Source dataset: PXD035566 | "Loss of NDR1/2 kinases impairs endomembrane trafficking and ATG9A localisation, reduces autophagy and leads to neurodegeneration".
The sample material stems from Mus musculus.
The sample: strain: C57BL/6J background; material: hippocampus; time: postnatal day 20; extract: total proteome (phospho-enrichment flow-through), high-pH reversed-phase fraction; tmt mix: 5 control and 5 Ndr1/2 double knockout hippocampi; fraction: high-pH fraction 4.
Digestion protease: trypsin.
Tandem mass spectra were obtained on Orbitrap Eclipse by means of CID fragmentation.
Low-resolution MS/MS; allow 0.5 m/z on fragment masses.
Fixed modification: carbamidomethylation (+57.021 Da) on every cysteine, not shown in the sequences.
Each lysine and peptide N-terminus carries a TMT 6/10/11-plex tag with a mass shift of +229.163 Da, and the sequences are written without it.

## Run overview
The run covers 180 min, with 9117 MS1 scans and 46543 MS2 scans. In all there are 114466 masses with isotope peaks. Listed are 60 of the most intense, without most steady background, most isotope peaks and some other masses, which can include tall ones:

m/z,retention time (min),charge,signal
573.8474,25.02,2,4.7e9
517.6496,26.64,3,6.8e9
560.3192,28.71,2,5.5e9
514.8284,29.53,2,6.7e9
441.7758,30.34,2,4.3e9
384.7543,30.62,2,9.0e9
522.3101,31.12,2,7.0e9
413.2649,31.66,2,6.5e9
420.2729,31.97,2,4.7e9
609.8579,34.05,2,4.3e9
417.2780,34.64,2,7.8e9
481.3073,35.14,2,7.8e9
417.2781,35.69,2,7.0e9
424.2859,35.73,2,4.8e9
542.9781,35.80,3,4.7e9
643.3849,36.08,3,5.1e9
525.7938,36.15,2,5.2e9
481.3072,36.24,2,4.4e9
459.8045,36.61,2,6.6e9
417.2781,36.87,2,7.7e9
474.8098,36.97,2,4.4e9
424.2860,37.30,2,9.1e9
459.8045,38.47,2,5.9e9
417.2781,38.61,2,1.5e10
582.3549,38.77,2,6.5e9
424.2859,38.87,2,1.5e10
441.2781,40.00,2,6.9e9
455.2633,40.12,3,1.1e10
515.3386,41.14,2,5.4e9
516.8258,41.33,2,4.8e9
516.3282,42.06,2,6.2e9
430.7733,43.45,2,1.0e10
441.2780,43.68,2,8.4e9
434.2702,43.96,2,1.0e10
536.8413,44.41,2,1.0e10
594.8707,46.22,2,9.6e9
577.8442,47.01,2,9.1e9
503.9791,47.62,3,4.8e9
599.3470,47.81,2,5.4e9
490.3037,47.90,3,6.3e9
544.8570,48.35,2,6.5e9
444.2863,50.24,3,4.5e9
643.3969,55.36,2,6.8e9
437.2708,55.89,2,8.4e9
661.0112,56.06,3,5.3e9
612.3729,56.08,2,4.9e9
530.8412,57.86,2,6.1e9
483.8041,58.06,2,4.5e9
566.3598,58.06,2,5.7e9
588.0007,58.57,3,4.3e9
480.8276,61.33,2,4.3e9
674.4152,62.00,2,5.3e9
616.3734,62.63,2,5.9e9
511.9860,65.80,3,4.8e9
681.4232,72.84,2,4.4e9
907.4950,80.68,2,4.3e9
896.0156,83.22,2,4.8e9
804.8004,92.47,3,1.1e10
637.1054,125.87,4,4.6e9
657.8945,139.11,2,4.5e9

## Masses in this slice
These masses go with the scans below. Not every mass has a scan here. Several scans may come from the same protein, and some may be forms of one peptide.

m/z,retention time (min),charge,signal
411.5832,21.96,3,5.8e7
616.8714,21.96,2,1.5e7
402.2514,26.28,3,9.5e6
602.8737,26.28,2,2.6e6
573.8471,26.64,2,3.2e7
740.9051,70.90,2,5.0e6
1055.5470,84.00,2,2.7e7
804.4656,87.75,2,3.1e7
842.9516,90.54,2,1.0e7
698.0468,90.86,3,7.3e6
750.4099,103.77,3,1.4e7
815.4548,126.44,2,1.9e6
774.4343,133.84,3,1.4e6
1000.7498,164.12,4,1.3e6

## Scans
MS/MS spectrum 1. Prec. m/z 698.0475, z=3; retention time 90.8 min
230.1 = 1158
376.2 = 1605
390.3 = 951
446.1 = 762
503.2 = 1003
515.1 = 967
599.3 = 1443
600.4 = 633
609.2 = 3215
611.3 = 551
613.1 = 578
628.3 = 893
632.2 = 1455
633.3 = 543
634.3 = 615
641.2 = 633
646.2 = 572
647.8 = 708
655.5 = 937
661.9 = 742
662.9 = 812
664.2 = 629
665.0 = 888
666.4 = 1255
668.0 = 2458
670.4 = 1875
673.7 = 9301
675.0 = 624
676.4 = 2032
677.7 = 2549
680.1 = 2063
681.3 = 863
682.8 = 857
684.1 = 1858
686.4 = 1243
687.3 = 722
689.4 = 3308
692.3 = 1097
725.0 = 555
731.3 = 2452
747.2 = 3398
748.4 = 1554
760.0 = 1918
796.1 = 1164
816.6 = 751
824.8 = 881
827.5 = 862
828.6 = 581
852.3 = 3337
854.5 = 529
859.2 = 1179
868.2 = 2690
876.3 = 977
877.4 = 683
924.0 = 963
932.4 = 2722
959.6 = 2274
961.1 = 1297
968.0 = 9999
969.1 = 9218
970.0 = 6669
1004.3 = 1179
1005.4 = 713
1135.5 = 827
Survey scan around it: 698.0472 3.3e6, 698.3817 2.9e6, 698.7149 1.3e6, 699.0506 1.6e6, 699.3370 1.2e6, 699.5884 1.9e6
Rank 1: CLEDEQMLQAIRK
How sure: 0.99
What each peak is:
230.1 = 1158 unknown
376.2 = 1605 y1
390.3 = 951 b1
446.1 = 762 unknown
503.2 = 1003 b2
515.1 = 967 unknown
599.3 = 1443 unknown
600.4 = 633 unknown
609.2 = 3215 y8^2+
611.3 = 551 unknown
613.1 = 578 unknown
628.3 = 893 y3-NH3
632.2 = 1455 b3
633.3 = 543 b3 isotope
634.3 = 615 unknown
641.2 = 633 unknown
646.2 = 572 unknown
647.8 = 708 unknown
655.5 = 937 unknown
661.9 = 742 unknown
662.9 = 812 unknown
664.2 = 629 unknown
665.0 = 888 unknown
666.4 = 1255 unknown
668.0 = 2458 unknown
670.4 = 1875 unknown
673.7 = 9301 y9^2+
675.0 = 624 unknown
676.4 = 2032 unknown
677.7 = 2549 unknown
680.1 = 2063 unknown
681.3 = 863 unknown
682.8 = 857 unknown
684.1 = 1858 unknown
686.4 = 1243 unknown
687.3 = 722 unknown
689.4 = 3308 unknown
692.3 = 1097 p-H2O^3+
725.0 = 555 unknown
731.3 = 2452 y10^2+
747.2 = 3398 b4
748.4 = 1554 b4 isotope
760.0 = 1918 unknown
796.1 = 1164 unknown
816.6 = 751 unknown
824.8 = 881 unknown
827.5 = 862 y5-NH3
828.6 = 581 y5-NH3 isotope
852.3 = 3337 y12^2+
854.5 = 529 unknown
859.2 = 1179 unknown
868.2 = 2690 unknown
876.3 = 977 b5
877.4 = 683 b5 isotope
924.0 = 963 unknown
932.4 = 2722 unknown
959.6 = 2274 unknown
961.1 = 1297 unknown
968.0 = 9999 unknown
969.1 = 9218 unknown
970.0 = 6669 unknown
1004.3 = 1179 b6
1005.4 = 713 b6 isotope
1135.5 = 827 b7

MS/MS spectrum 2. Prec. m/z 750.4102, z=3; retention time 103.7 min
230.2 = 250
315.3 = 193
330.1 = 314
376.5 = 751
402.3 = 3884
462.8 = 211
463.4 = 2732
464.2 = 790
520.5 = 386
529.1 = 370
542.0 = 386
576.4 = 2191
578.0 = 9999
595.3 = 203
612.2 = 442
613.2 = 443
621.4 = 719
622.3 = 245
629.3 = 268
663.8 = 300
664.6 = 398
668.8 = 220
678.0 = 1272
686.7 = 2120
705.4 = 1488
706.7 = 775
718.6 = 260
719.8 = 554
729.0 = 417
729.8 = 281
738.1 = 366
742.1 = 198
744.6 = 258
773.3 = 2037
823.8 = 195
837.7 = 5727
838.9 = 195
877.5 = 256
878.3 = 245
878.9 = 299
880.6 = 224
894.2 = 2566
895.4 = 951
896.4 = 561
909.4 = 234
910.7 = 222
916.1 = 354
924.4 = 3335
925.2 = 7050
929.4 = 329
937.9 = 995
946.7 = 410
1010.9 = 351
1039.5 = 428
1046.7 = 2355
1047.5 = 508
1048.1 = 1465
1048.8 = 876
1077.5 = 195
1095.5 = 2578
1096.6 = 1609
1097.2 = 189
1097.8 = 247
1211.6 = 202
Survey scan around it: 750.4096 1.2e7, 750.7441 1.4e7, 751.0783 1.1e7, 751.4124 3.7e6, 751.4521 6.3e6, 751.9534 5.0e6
Rank 1: GDARPAEIDSLW(+3.99)EISK
How sure: 0.90
What each peak is:
230.2 = 250 unknown
315.3 = 193 unknown
330.1 = 314 unknown
376.5 = 751 y1
402.3 = 3884 b2
462.8 = 211 unknown
463.4 = 2732 y2
464.2 = 790 y2 isotope
520.5 = 386 b8^2+
529.1 = 370 unknown
542.0 = 386 unknown
576.4 = 2191 y3
578.0 = 9999 b9^2+
595.3 = 203 unknown
612.2 = 442 unknown
613.2 = 443 unknown
621.4 = 719 b10^2+
622.3 = 245 unknown
629.3 = 268 b4
663.8 = 300 unknown
664.6 = 398 unknown
668.8 = 220 unknown
678.0 = 1272 b11^2+
686.7 = 2120 unknown
705.4 = 1488 y4
706.7 = 775 unknown
718.6 = 260 unknown
719.8 = 554 unknown
729.0 = 417 unknown
729.8 = 281 unknown
738.1 = 366 unknown
742.1 = 198 unknown
744.6 = 258 unknown
773.3 = 2037 b12^2+
823.8 = 195 unknown
837.7 = 5727 b13^2+
838.9 = 195 unknown
877.5 = 256 y5-H2O
878.3 = 245 unknown
878.9 = 299 unknown
880.6 = 224 unknown
894.2 = 2566 b14^2+
895.4 = 951 unknown
896.4 = 561 unknown
909.4 = 234 b7-NH3
910.7 = 222 unknown
916.1 = 354 unknown
924.4 = 3335 y14^2+
925.2 = 7050 unknown
929.4 = 329 unknown
937.9 = 995 b15^2+
946.7 = 410 unknown
1010.9 = 351 unknown
1039.5 = 428 b8
1046.7 = 2355 unknown
1047.5 = 508 unknown
1048.1 = 1465 unknown
1048.8 = 876 unknown
1077.5 = 195 unknown
1095.5 = 2578 y7
1096.6 = 1609 y7 isotope
1097.2 = 189 unknown
1097.8 = 247 unknown
1211.6 = 202 unknown

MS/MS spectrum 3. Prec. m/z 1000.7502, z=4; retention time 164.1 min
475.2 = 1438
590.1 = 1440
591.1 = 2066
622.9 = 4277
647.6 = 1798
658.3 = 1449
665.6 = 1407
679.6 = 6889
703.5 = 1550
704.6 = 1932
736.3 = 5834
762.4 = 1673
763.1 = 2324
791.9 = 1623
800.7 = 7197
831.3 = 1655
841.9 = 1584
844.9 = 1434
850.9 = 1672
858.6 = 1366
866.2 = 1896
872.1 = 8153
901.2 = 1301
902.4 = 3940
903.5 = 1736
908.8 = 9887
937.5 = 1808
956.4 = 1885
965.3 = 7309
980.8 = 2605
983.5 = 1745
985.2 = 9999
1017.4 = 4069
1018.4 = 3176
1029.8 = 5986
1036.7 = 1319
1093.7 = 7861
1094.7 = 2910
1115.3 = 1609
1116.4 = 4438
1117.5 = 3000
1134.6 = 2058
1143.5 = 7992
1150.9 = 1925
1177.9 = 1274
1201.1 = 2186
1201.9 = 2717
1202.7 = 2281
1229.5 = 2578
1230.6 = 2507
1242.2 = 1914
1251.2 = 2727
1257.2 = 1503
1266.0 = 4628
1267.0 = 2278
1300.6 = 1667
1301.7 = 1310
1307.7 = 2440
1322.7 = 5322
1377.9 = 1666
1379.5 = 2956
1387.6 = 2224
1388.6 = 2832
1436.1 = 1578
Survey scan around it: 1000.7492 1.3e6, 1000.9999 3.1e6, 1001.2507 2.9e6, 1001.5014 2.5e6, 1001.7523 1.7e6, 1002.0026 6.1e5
Rank 1: EVAETSM(+15.99)HNLLETDIEQVSQLSALVDAQLDYHR
How sure: 0.99
What each peak is:
475.2 = 1438 y3
590.1 = 1440 y4
591.1 = 2066 unknown
622.9 = 4277 b9^2+
647.6 = 1798 unknown
658.3 = 1449 b4
665.6 = 1407 unknown
679.6 = 6889 b10^2+
703.5 = 1550 y5
704.6 = 1932 unknown
736.3 = 5834 b11^2+
762.4 = 1673 unknown
763.1 = 2324 unknown
791.9 = 1623 unknown
800.7 = 7197 unknown
831.3 = 1655 y6
841.9 = 1584 unknown
844.9 = 1434 unknown
850.9 = 1672 b13^2+
858.6 = 1366 y15^2+
866.2 = 1896 unknown
872.1 = 8153 unknown
901.2 = 1301 unknown
902.4 = 3940 y7
903.5 = 1736 y7 isotope
908.8 = 9887 b14^2+
937.5 = 1808 unknown
956.4 = 1885 unknown
965.3 = 7309 unknown
980.8 = 2605 unknown
983.5 = 1745 unknown
985.2 = 9999 unknown
1017.4 = 4069 y8
1018.4 = 3176 y8 isotope
1029.8 = 5986 b16^2+
1036.7 = 1319 y18^2+
1093.7 = 7861 b17^2+
1094.7 = 2910 unknown
1115.3 = 1609 unknown
1116.4 = 4438 y9
1117.5 = 3000 y9 isotope
1134.6 = 2058 unknown
1143.5 = 7992 b18^2+
1150.9 = 1925 y20^2+
1177.9 = 1274 unknown
1201.1 = 2186 y21^2+
1201.9 = 2717 unknown
1202.7 = 2281 unknown
1229.5 = 2578 y10
1230.6 = 2507 y10 isotope
1242.2 = 1914 unknown
1251.2 = 2727 unknown
1257.2 = 1503 unknown
1266.0 = 4628 y22^2+
1267.0 = 2278 unknown
1300.6 = 1667 y11
1301.7 = 1310 y11 isotope
1307.7 = 2440 unknown
1322.7 = 5322 unknown
1377.9 = 1666 unknown
1379.5 = 2956 unknown
1387.6 = 2224 y12
1388.6 = 2832 unknown
1436.1 = 1578 y25^2+

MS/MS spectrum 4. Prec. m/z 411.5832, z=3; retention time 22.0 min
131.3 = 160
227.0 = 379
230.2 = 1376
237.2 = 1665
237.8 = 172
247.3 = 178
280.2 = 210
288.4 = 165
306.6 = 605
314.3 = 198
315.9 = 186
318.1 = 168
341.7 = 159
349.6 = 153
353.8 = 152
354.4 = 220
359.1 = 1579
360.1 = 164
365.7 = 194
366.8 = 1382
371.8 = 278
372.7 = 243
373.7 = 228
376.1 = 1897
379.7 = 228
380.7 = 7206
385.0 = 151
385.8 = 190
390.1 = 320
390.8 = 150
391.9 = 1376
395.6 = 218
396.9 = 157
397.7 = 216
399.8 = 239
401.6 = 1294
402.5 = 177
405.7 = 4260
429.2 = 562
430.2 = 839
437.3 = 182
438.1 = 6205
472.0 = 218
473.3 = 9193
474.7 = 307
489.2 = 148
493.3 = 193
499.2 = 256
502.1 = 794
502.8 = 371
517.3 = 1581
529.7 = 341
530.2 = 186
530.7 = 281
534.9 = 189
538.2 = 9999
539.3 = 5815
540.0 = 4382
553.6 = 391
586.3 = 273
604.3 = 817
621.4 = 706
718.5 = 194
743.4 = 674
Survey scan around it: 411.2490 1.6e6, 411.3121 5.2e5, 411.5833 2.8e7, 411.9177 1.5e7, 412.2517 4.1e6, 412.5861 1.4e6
Rank 1: EASSRPK
How sure: 0.98
What each peak is:
131.3 = 160 unknown
227.0 = 379 unknown
230.2 = 1376 unknown
237.2 = 1665 y2^2+
237.8 = 172 unknown
247.3 = 178 unknown
280.2 = 210 unknown
288.4 = 165 unknown
306.6 = 605 unknown
314.3 = 198 unknown
315.9 = 186 unknown
318.1 = 168 unknown
341.7 = 159 unknown
349.6 = 153 unknown
353.8 = 152 unknown
354.4 = 220 unknown
359.1 = 1579 b1
360.1 = 164 b1 isotope
365.7 = 194 unknown
366.8 = 1382 unknown
371.8 = 278 unknown
372.7 = 243 unknown
373.7 = 228 unknown
376.1 = 1897 y1
379.7 = 228 unknown
380.7 = 7206 b5^2+
385.0 = 151 unknown
385.8 = 190 unknown
390.1 = 320 unknown
390.8 = 150 unknown
391.9 = 1376 unknown
395.6 = 218 unknown
396.9 = 157 unknown
397.7 = 216 unknown
399.8 = 239 unknown
401.6 = 1294 unknown
402.5 = 177 unknown
405.7 = 4260 p-H2O^3+
429.2 = 562 unknown
430.2 = 839 b2
437.3 = 182 unknown
438.1 = 6205 y6^2+
472.0 = 218 unknown
473.3 = 9193 y2
474.7 = 307 unknown
489.2 = 148 unknown
493.3 = 193 unknown
499.2 = 256 b3-H2O
502.1 = 794 unknown
502.8 = 371 unknown
517.3 = 1581 b3
529.7 = 341 unknown
530.2 = 186 unknown
530.7 = 281 unknown
534.9 = 189 unknown
538.2 = 9999 unknown
539.3 = 5815 unknown
540.0 = 4382 unknown
553.6 = 391 unknown
586.3 = 273 b4-H2O
604.3 = 817 b4
621.4 = 706 unknown
718.5 = 194 unknown
743.4 = 674 unknown

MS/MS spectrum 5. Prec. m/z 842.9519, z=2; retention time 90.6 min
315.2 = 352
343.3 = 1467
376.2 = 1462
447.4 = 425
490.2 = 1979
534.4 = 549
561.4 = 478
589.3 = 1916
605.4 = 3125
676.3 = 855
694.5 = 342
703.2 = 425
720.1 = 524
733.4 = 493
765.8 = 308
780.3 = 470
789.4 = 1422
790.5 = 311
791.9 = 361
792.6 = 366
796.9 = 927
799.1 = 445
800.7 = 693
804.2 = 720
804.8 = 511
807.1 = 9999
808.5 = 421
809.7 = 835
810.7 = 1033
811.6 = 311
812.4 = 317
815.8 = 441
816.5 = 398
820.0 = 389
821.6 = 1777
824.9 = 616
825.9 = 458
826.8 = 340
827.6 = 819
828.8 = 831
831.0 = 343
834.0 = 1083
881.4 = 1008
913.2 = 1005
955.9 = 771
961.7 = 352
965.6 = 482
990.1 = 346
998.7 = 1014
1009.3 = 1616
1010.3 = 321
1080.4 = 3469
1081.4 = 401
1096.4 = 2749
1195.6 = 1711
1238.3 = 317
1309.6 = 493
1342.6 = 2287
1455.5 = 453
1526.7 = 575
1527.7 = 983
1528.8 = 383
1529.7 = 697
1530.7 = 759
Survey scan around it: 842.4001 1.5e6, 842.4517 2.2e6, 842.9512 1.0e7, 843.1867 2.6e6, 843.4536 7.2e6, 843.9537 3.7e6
Rank 1: YMEDIQSNVK
How sure: 0.65
What each peak is:
315.2 = 352 unknown
343.3 = 1467 unknown
376.2 = 1462 y1
447.4 = 425 unknown
490.2 = 1979 unknown
534.4 = 549 unknown
561.4 = 478 unknown
589.3 = 1916 y3
605.4 = 3125 unknown
676.3 = 855 y4
694.5 = 342 unknown
703.2 = 425 unknown
720.1 = 524 unknown
733.4 = 493 unknown
765.8 = 308 unknown
780.3 = 470 unknown
789.4 = 1422 unknown
790.5 = 311 unknown
791.9 = 361 unknown
792.6 = 366 unknown
796.9 = 927 unknown
799.1 = 445 unknown
800.7 = 693 unknown
804.2 = 720 unknown
804.8 = 511 unknown
807.1 = 9999 unknown
808.5 = 421 unknown
809.7 = 835 unknown
810.7 = 1033 unknown
811.6 = 311 unknown
812.4 = 317 unknown
815.8 = 441 unknown
816.5 = 398 unknown
820.0 = 389 unknown
821.6 = 1777 unknown
824.9 = 616 unknown
825.9 = 458 unknown
826.8 = 340 unknown
827.6 = 819 unknown
828.8 = 831 unknown
831.0 = 343 unknown
834.0 = 1083 p-H2O^2+
881.4 = 1008 b5
913.2 = 1005 unknown
955.9 = 771 unknown
961.7 = 352 unknown
965.6 = 482 unknown
990.1 = 346 unknown
998.7 = 1014 unknown
1009.3 = 1616 b6
1010.3 = 321 b6 isotope
1080.4 = 3469 unknown
1081.4 = 401 unknown
1096.4 = 2749 b7
1195.6 = 1711 unknown
1238.3 = 317 unknown
1309.6 = 493 b9
1342.6 = 2287 unknown
1455.5 = 453 unknown
1526.7 = 575 unknown
1527.7 = 983 unknown
1528.8 = 383 unknown
1529.7 = 697 unknown
1530.7 = 759 unknown

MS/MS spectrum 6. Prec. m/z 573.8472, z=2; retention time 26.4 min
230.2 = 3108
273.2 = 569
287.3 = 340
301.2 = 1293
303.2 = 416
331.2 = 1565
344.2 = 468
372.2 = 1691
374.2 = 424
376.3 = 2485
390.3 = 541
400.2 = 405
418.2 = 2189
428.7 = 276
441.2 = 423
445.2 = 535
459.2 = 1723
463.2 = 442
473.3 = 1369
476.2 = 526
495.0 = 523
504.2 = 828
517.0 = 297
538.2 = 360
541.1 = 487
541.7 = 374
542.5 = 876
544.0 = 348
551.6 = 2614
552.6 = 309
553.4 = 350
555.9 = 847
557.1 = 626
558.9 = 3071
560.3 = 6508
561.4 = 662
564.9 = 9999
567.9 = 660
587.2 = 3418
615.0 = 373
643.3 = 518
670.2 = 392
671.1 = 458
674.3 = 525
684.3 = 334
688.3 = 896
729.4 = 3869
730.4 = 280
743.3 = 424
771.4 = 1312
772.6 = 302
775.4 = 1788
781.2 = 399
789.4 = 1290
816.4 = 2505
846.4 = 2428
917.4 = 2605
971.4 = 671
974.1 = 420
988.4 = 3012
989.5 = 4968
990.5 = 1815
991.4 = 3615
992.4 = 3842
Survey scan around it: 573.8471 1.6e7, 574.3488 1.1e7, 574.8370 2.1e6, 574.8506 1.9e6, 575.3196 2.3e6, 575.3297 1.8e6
Rank 1: AASQPSK
How sure: 0.99
What each peak is:
230.2 = 3108 unknown
273.2 = 569 a1
287.3 = 340 unknown
301.2 = 1293 b1
303.2 = 416 unknown
331.2 = 1565 unknown
344.2 = 468 a2
372.2 = 1691 b2
374.2 = 424 unknown
376.3 = 2485 y1
390.3 = 541 unknown
400.2 = 405 unknown
418.2 = 2189 unknown
428.7 = 276 unknown
441.2 = 423 b3-H2O
445.2 = 535 y2-H2O
459.2 = 1723 b3
463.2 = 442 y2
473.3 = 1369 unknown
476.2 = 526 unknown
495.0 = 523 unknown
504.2 = 828 unknown
517.0 = 297 unknown
538.2 = 360 unknown
541.1 = 487 unknown
541.7 = 374 unknown
542.5 = 876 unknown
544.0 = 348 unknown
551.6 = 2614 unknown
552.6 = 309 unknown
553.4 = 350 unknown
555.9 = 847 unknown
557.1 = 626 unknown
558.9 = 3071 unknown
560.3 = 6508 y3
561.4 = 662 y3 isotope
564.9 = 9999 p-H2O^2+
567.9 = 660 unknown
587.2 = 3418 b4
615.0 = 373 unknown
643.3 = 518 unknown
670.2 = 392 unknown
671.1 = 458 unknown
674.3 = 525 unknown
684.3 = 334 b5
688.3 = 896 y4
729.4 = 3869 unknown
730.4 = 280 unknown
743.3 = 424 unknown
771.4 = 1312 b6
772.6 = 302 unknown
775.4 = 1788 y5
781.2 = 399 unknown
789.4 = 1290 unknown
816.4 = 2505 unknown
846.4 = 2428 y6
917.4 = 2605 unknown
971.4 = 671 unknown
974.1 = 420 unknown
988.4 = 3012 unknown
989.5 = 4968 unknown
990.5 = 1815 unknown
991.4 = 3615 unknown
992.4 = 3842 unknown

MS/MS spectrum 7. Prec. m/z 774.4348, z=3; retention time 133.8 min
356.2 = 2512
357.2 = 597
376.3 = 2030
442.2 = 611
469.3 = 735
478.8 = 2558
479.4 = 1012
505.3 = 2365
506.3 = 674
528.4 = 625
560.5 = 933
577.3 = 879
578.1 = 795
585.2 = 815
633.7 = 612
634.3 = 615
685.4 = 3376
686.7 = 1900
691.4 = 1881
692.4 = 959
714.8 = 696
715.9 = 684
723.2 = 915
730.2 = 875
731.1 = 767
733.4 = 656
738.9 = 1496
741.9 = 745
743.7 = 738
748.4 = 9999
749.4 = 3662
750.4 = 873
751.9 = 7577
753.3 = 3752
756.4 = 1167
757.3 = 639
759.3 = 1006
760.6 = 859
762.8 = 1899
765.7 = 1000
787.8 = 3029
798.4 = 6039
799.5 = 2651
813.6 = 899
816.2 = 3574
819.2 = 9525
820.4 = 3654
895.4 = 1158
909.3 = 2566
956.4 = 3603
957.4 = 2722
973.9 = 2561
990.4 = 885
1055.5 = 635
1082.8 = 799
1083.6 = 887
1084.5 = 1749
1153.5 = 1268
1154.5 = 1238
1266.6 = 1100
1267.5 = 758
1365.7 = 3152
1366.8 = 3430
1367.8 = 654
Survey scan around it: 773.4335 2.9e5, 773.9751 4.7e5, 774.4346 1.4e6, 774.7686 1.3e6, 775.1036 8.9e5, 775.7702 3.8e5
Rank 1: LVQDLPEELVHAGWEK
How sure: 0.99
What each peak is:
356.2 = 2512 unknown
357.2 = 597 unknown
376.3 = 2030 y1
442.2 = 611 b2
469.3 = 735 unknown
478.8 = 2558 y6^2+
479.4 = 1012 unknown
505.3 = 2365 y2
506.3 = 674 y2 isotope
528.4 = 625 y7^2+
560.5 = 933 unknown
577.3 = 879 b8^2+
578.1 = 795 unknown
585.2 = 815 unknown
633.7 = 612 unknown
634.3 = 615 b9^2+
685.4 = 3376 b4
686.7 = 1900 unknown
691.4 = 1881 y3
692.4 = 959 y3 isotope
714.8 = 696 unknown
715.9 = 684 unknown
723.2 = 915 unknown
730.2 = 875 unknown
731.1 = 767 unknown
733.4 = 656 unknown
738.9 = 1496 unknown
741.9 = 745 unknown
743.7 = 738 unknown
748.4 = 9999 y4
749.4 = 3662 y4 isotope
750.4 = 873 unknown
751.9 = 7577 b11^2+
753.3 = 3752 unknown
756.4 = 1167 unknown
757.3 = 639 unknown
759.3 = 1006 unknown
760.6 = 859 unknown
762.8 = 1899 y11^2+
765.7 = 1000 unknown
787.8 = 3029 b12^2+
798.4 = 6039 b5
799.5 = 2651 b5 isotope
813.6 = 899 unknown
816.2 = 3574 b13^2+
819.2 = 9525 y12^2+ or y5
820.4 = 3654 unknown
895.4 = 1158 b6
909.3 = 2566 b14^2+
956.4 = 3603 y6
957.4 = 2722 y6 isotope
973.9 = 2561 b15^2+
990.4 = 885 y15^2+
1055.5 = 635 y7
1082.8 = 799 unknown
1083.6 = 887 unknown
1084.5 = 1749 unknown
1153.5 = 1268 b8
1154.5 = 1238 unknown
1266.6 = 1100 b9
1267.5 = 758 b9 isotope
1365.7 = 3152 b10
1366.8 = 3430 unknown
1367.8 = 654 unknown

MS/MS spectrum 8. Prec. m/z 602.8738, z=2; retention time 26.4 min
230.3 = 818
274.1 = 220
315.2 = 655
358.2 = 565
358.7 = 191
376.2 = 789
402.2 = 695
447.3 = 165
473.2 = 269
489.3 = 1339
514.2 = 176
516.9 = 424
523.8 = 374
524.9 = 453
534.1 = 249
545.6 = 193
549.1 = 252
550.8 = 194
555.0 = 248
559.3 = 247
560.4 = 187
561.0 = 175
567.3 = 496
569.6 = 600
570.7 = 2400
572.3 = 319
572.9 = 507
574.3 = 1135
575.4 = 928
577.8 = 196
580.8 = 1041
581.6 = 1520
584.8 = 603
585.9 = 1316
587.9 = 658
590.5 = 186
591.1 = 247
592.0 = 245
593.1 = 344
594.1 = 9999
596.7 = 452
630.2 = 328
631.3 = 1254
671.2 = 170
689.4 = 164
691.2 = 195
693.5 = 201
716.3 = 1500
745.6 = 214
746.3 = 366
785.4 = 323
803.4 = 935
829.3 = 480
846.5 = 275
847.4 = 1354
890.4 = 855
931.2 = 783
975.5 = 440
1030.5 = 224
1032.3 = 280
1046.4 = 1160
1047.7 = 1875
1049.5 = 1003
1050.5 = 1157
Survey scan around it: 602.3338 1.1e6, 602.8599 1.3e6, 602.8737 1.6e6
Rank 1: EKSGAVR
How sure: 0.95
What each peak is:
230.3 = 818 unknown
274.1 = 220 y2
315.2 = 655 unknown
358.2 = 565 unknown
358.7 = 191 unknown
376.2 = 789 unknown
402.2 = 695 y4
447.3 = 165 unknown
473.2 = 269 unknown
489.3 = 1339 y5
514.2 = 176 unknown
516.9 = 424 unknown
523.8 = 374 unknown
524.9 = 453 unknown
534.1 = 249 unknown
545.6 = 193 unknown
549.1 = 252 unknown
550.8 = 194 unknown
555.0 = 248 unknown
559.3 = 247 unknown
560.4 = 187 unknown
561.0 = 175 unknown
567.3 = 496 unknown
569.6 = 600 unknown
570.7 = 2400 unknown
572.3 = 319 unknown
572.9 = 507 unknown
574.3 = 1135 unknown
575.4 = 928 unknown
577.8 = 196 unknown
580.8 = 1041 unknown
581.6 = 1520 unknown
584.8 = 603 unknown
585.9 = 1316 unknown
587.9 = 658 unknown
590.5 = 186 unknown
591.1 = 247 unknown
592.0 = 245 unknown
593.1 = 344 unknown
594.1 = 9999 p-H2O^2+
596.7 = 452 unknown
630.2 = 328 unknown
631.3 = 1254 unknown
671.2 = 170 unknown
689.4 = 164 unknown
691.2 = 195 unknown
693.5 = 201 unknown
716.3 = 1500 b2
745.6 = 214 unknown
746.3 = 366 unknown
785.4 = 323 b3-H2O
803.4 = 935 b3
829.3 = 480 y6-NH3
846.5 = 275 y6
847.4 = 1354 unknown
890.4 = 855 unknown
931.2 = 783 unknown
975.5 = 440 unknown
1030.5 = 224 b6
1032.3 = 280 unknown
1046.4 = 1160 unknown
1047.7 = 1875 unknown
1049.5 = 1003 unknown
1050.5 = 1157 unknown

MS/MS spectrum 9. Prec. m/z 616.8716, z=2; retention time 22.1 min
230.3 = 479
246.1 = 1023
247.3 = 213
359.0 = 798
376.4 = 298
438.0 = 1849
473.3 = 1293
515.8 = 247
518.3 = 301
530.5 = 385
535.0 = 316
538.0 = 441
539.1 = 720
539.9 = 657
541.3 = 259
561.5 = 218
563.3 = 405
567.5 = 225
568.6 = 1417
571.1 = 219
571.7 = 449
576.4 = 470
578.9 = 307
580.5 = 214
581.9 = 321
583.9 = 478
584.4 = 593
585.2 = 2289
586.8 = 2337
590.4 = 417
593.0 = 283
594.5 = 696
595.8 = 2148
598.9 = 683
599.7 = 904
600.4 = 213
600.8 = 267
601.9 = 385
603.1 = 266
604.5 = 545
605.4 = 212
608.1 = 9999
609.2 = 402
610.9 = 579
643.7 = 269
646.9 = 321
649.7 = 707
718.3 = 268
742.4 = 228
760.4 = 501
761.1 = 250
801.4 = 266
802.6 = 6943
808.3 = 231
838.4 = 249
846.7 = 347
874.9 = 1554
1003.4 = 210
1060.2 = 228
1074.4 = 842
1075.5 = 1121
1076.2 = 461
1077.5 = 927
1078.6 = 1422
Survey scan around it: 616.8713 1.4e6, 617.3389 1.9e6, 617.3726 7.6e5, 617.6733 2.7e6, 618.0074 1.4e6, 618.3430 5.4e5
Same neutral mass as scan 4, at another charge and at about the same time. The peaks in common include that scan's b4, y1, y2 and y6^2+.
Rank 1: EASSRPK
How sure: 0.85
What each peak is:
230.3 = 479 unknown
246.1 = 1023 unknown
247.3 = 213 unknown
359.0 = 798 unknown
376.4 = 298 y1
438.0 = 1849 y6^2+
473.3 = 1293 y2
515.8 = 247 unknown
518.3 = 301 unknown
530.5 = 385 unknown
535.0 = 316 unknown
538.0 = 441 unknown
539.1 = 720 unknown
539.9 = 657 unknown
541.3 = 259 unknown
561.5 = 218 unknown
563.3 = 405 unknown
567.5 = 225 unknown
568.6 = 1417 unknown
571.1 = 219 unknown
571.7 = 449 unknown
576.4 = 470 unknown
578.9 = 307 unknown
580.5 = 214 unknown
581.9 = 321 unknown
583.9 = 478 unknown
584.4 = 593 unknown
585.2 = 2289 unknown
586.8 = 2337 unknown
590.4 = 417 unknown
593.0 = 283 unknown
594.5 = 696 unknown
595.8 = 2148 unknown
598.9 = 683 unknown
599.7 = 904 unknown
600.4 = 213 unknown
600.8 = 267 unknown
601.9 = 385 unknown
603.1 = 266 unknown
604.5 = 545 b4
605.4 = 212 b4 isotope
608.1 = 9999 p-H2O^2+
609.2 = 402 unknown
610.9 = 579 unknown
643.7 = 269 unknown
646.9 = 321 unknown
649.7 = 707 unknown
718.3 = 268 unknown
742.4 = 228 b5-H2O
760.4 = 501 b5
761.1 = 250 unknown
801.4 = 266 unknown
802.6 = 6943 unknown
808.3 = 231 unknown
838.4 = 249 unknown
846.7 = 347 unknown
874.9 = 1554 unknown
1003.4 = 210 unknown
1060.2 = 228 unknown
1074.4 = 842 unknown
1075.5 = 1121 unknown
1076.2 = 461 unknown
1077.5 = 927 unknown
1078.6 = 1422 unknown

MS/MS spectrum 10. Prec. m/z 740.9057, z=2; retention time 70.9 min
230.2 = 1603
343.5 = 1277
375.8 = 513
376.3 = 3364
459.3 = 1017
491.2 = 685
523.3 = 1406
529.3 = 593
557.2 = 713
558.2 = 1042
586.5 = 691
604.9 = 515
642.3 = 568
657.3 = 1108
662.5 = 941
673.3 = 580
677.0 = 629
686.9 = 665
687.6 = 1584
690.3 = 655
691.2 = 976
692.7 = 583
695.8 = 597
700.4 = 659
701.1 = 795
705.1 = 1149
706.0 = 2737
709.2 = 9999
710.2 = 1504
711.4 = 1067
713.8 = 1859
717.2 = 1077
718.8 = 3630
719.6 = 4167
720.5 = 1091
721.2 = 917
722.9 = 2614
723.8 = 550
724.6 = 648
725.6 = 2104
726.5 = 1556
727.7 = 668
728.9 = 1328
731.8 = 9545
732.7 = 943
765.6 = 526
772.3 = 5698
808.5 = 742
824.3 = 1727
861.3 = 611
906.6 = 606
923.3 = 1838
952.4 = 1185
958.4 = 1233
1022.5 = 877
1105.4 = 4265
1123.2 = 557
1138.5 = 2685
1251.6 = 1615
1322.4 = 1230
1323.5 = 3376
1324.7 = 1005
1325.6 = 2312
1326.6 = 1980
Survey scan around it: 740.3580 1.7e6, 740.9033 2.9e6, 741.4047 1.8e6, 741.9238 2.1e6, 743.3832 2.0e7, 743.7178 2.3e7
Rank 1: IWGSSTEDK
How sure: 0.99
What each peak is:
230.2 = 1603 unknown
343.5 = 1277 b1
375.8 = 513 unknown
376.3 = 3364 y1
459.3 = 1017 unknown
491.2 = 685 y2
523.3 = 1406 unknown
529.3 = 593 b2
557.2 = 713 unknown
558.2 = 1042 a3
586.5 = 691 b3
604.9 = 515 unknown
642.3 = 568 unknown
657.3 = 1108 unknown
662.5 = 941 unknown
673.3 = 580 b4
677.0 = 629 unknown
686.9 = 665 unknown
687.6 = 1584 unknown
690.3 = 655 unknown
691.2 = 976 unknown
692.7 = 583 unknown
695.8 = 597 unknown
700.4 = 659 unknown
701.1 = 795 unknown
705.1 = 1149 unknown
706.0 = 2737 unknown
709.2 = 9999 unknown
710.2 = 1504 unknown
711.4 = 1067 unknown
713.8 = 1859 unknown
717.2 = 1077 unknown
718.8 = 3630 unknown
719.6 = 4167 unknown
720.5 = 1091 unknown
721.2 = 917 y4
722.9 = 2614 unknown
723.8 = 550 unknown
724.6 = 648 unknown
725.6 = 2104 unknown
726.5 = 1556 unknown
727.7 = 668 unknown
728.9 = 1328 unknown
731.8 = 9545 p-H2O^2+
732.7 = 943 unknown
765.6 = 526 unknown
772.3 = 5698 unknown
808.5 = 742 y5
824.3 = 1727 unknown
861.3 = 611 b6
906.6 = 606 unknown
923.3 = 1838 unknown
952.4 = 1185 y7
958.4 = 1233 unknown
1022.5 = 877 unknown
1105.4 = 4265 b8
1123.2 = 557 unknown
1138.5 = 2685 y8
1251.6 = 1615 unknown
1322.4 = 1230 unknown
1323.5 = 3376 unknown
1324.7 = 1005 unknown
1325.6 = 2312 unknown
1326.6 = 1980 unknown

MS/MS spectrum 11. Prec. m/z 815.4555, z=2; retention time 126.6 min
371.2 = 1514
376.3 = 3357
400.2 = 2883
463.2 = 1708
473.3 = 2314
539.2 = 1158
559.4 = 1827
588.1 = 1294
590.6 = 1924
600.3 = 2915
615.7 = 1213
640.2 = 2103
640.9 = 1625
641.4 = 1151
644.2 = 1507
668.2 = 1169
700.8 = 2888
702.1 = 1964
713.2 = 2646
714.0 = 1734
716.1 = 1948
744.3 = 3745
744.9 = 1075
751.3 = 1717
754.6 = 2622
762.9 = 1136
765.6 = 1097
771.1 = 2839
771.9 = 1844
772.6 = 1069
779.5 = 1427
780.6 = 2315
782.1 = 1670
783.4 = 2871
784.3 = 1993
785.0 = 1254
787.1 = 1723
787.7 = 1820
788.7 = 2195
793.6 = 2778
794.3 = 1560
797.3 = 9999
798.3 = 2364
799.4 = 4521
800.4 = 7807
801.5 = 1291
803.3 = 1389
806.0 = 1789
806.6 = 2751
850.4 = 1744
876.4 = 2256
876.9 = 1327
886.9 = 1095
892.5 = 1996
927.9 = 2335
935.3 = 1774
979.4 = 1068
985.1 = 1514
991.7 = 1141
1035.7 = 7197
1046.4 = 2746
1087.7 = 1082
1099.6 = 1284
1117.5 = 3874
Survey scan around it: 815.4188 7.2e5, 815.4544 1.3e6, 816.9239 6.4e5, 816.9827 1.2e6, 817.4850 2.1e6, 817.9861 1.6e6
Rank 1: unknown

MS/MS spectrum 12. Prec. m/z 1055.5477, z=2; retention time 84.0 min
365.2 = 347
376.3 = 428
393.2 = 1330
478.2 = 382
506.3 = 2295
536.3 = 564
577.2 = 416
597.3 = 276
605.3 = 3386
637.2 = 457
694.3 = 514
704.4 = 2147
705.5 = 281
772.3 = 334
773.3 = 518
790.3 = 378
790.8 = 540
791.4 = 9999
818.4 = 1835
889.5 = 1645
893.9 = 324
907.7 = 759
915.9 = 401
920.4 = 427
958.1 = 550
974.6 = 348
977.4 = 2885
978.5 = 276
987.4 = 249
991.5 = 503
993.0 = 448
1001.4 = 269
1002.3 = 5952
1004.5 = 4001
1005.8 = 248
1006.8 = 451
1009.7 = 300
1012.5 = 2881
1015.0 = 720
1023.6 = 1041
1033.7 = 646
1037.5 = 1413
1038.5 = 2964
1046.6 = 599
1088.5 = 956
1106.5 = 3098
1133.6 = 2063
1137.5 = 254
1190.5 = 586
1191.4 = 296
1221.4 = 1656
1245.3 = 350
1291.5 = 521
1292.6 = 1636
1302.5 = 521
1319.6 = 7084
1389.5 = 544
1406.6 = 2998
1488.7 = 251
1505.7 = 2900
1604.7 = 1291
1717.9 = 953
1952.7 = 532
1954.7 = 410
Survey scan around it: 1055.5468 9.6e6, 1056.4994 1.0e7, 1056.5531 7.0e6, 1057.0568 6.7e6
Rank 1: YLVVNADEGEPGTCK
How sure: 0.99
What each peak is:
365.2 = 347 a1
376.3 = 428 y1
393.2 = 1330 b1
478.2 = 382 a2
506.3 = 2295 b2
536.3 = 564 y2
577.2 = 416 a3
597.3 = 276 unknown
605.3 = 3386 b3
637.2 = 457 y3
694.3 = 514 y4
704.4 = 2147 b4
705.5 = 281 b4 isotope
772.3 = 334 unknown
773.3 = 518 y5-H2O
790.3 = 378 unknown
790.8 = 540 unknown
791.4 = 9999 y5
818.4 = 1835 b5
889.5 = 1645 b6
893.9 = 324 unknown
907.7 = 759 unknown
915.9 = 401 unknown
920.4 = 427 y6
958.1 = 550 unknown
974.6 = 348 unknown
977.4 = 2885 y7
978.5 = 276 y7 isotope
987.4 = 249 b7-NH3
991.5 = 503 unknown
993.0 = 448 unknown
1001.4 = 269 unknown
1002.3 = 5952 unknown
1004.5 = 4001 b7
1005.8 = 248 unknown
1006.8 = 451 unknown
1009.7 = 300 unknown
1012.5 = 2881 unknown
1015.0 = 720 unknown
1023.6 = 1041 unknown
1033.7 = 646 unknown
1037.5 = 1413 unknown
1038.5 = 2964 unknown
1046.6 = 599 p-H2O^2+
1088.5 = 956 y8-H2O
1106.5 = 3098 y8
1133.6 = 2063 b8
1137.5 = 254 unknown
1190.5 = 586 b9
1191.4 = 296 b9 isotope
1221.4 = 1656 y9
1245.3 = 350 unknown
1291.5 = 521 a10
1292.6 = 1636 y10
1302.5 = 521 unknown
1319.6 = 7084 b10
1389.5 = 544 y11-NH3
1406.6 = 2998 y11
1488.7 = 251 y12-NH3
1505.7 = 2900 y12
1604.7 = 1291 y13
1717.9 = 953 y14
1952.7 = 532 unknown
1954.7 = 410 unknown

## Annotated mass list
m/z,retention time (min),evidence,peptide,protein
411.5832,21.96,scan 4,EASSRPK,Sh3gl1
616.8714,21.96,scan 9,EASSRPK,Sh3gl1
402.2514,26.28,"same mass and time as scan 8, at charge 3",EKSGAVR,Atrn
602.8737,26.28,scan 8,EKSGAVR,Atrn
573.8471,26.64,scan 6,AASQPSK,Tcof1
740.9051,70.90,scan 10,IWGSSTEDK,Pcif1
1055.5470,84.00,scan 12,YLVVNADEGEPGTCK,Ndufv1
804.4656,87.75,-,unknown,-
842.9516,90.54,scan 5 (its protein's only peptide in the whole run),YMEDIQSNVK (uncertain),"Cep135, if the peptide is right (rests on one peptide)"
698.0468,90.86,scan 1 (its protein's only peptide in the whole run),CLEDEQMLQAIRK,Mtmr7 (rests on one peptide)
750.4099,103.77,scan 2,GDARPAEIDSLW(+3.99)EISK,Ndufv1
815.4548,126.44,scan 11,unknown,-
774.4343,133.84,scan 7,LVQDLPEELVHAGWEK,Pcif1
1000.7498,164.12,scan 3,EVAETSM(+15.99)HNLLETDIEQVSQLSALVDAQLDYHR,Sh3gl1

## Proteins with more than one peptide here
- Scans 2 and 12: 2 peptides of NADH dehydrogenase [ubiquinone] flavoprotein 1, mitochondrial (Ndufv1, Q91YT0). These scans cover residues 112-126 and 402-417 of its 464 residues.
- Scans 3, 4 and 9: 2 peptides of Endophilin-A2 (Sh3gl1, Q62419). These scans cover residues 195-227 and 246-252 of its 368 residues.
- Scans 7 and 10: 2 peptides of mRNA (2'-O-methyladenosine-N(6)-)-methyltransferase (Pcif1, P59114). These scans cover residues 36-51 and 155-163 of its 706 residues.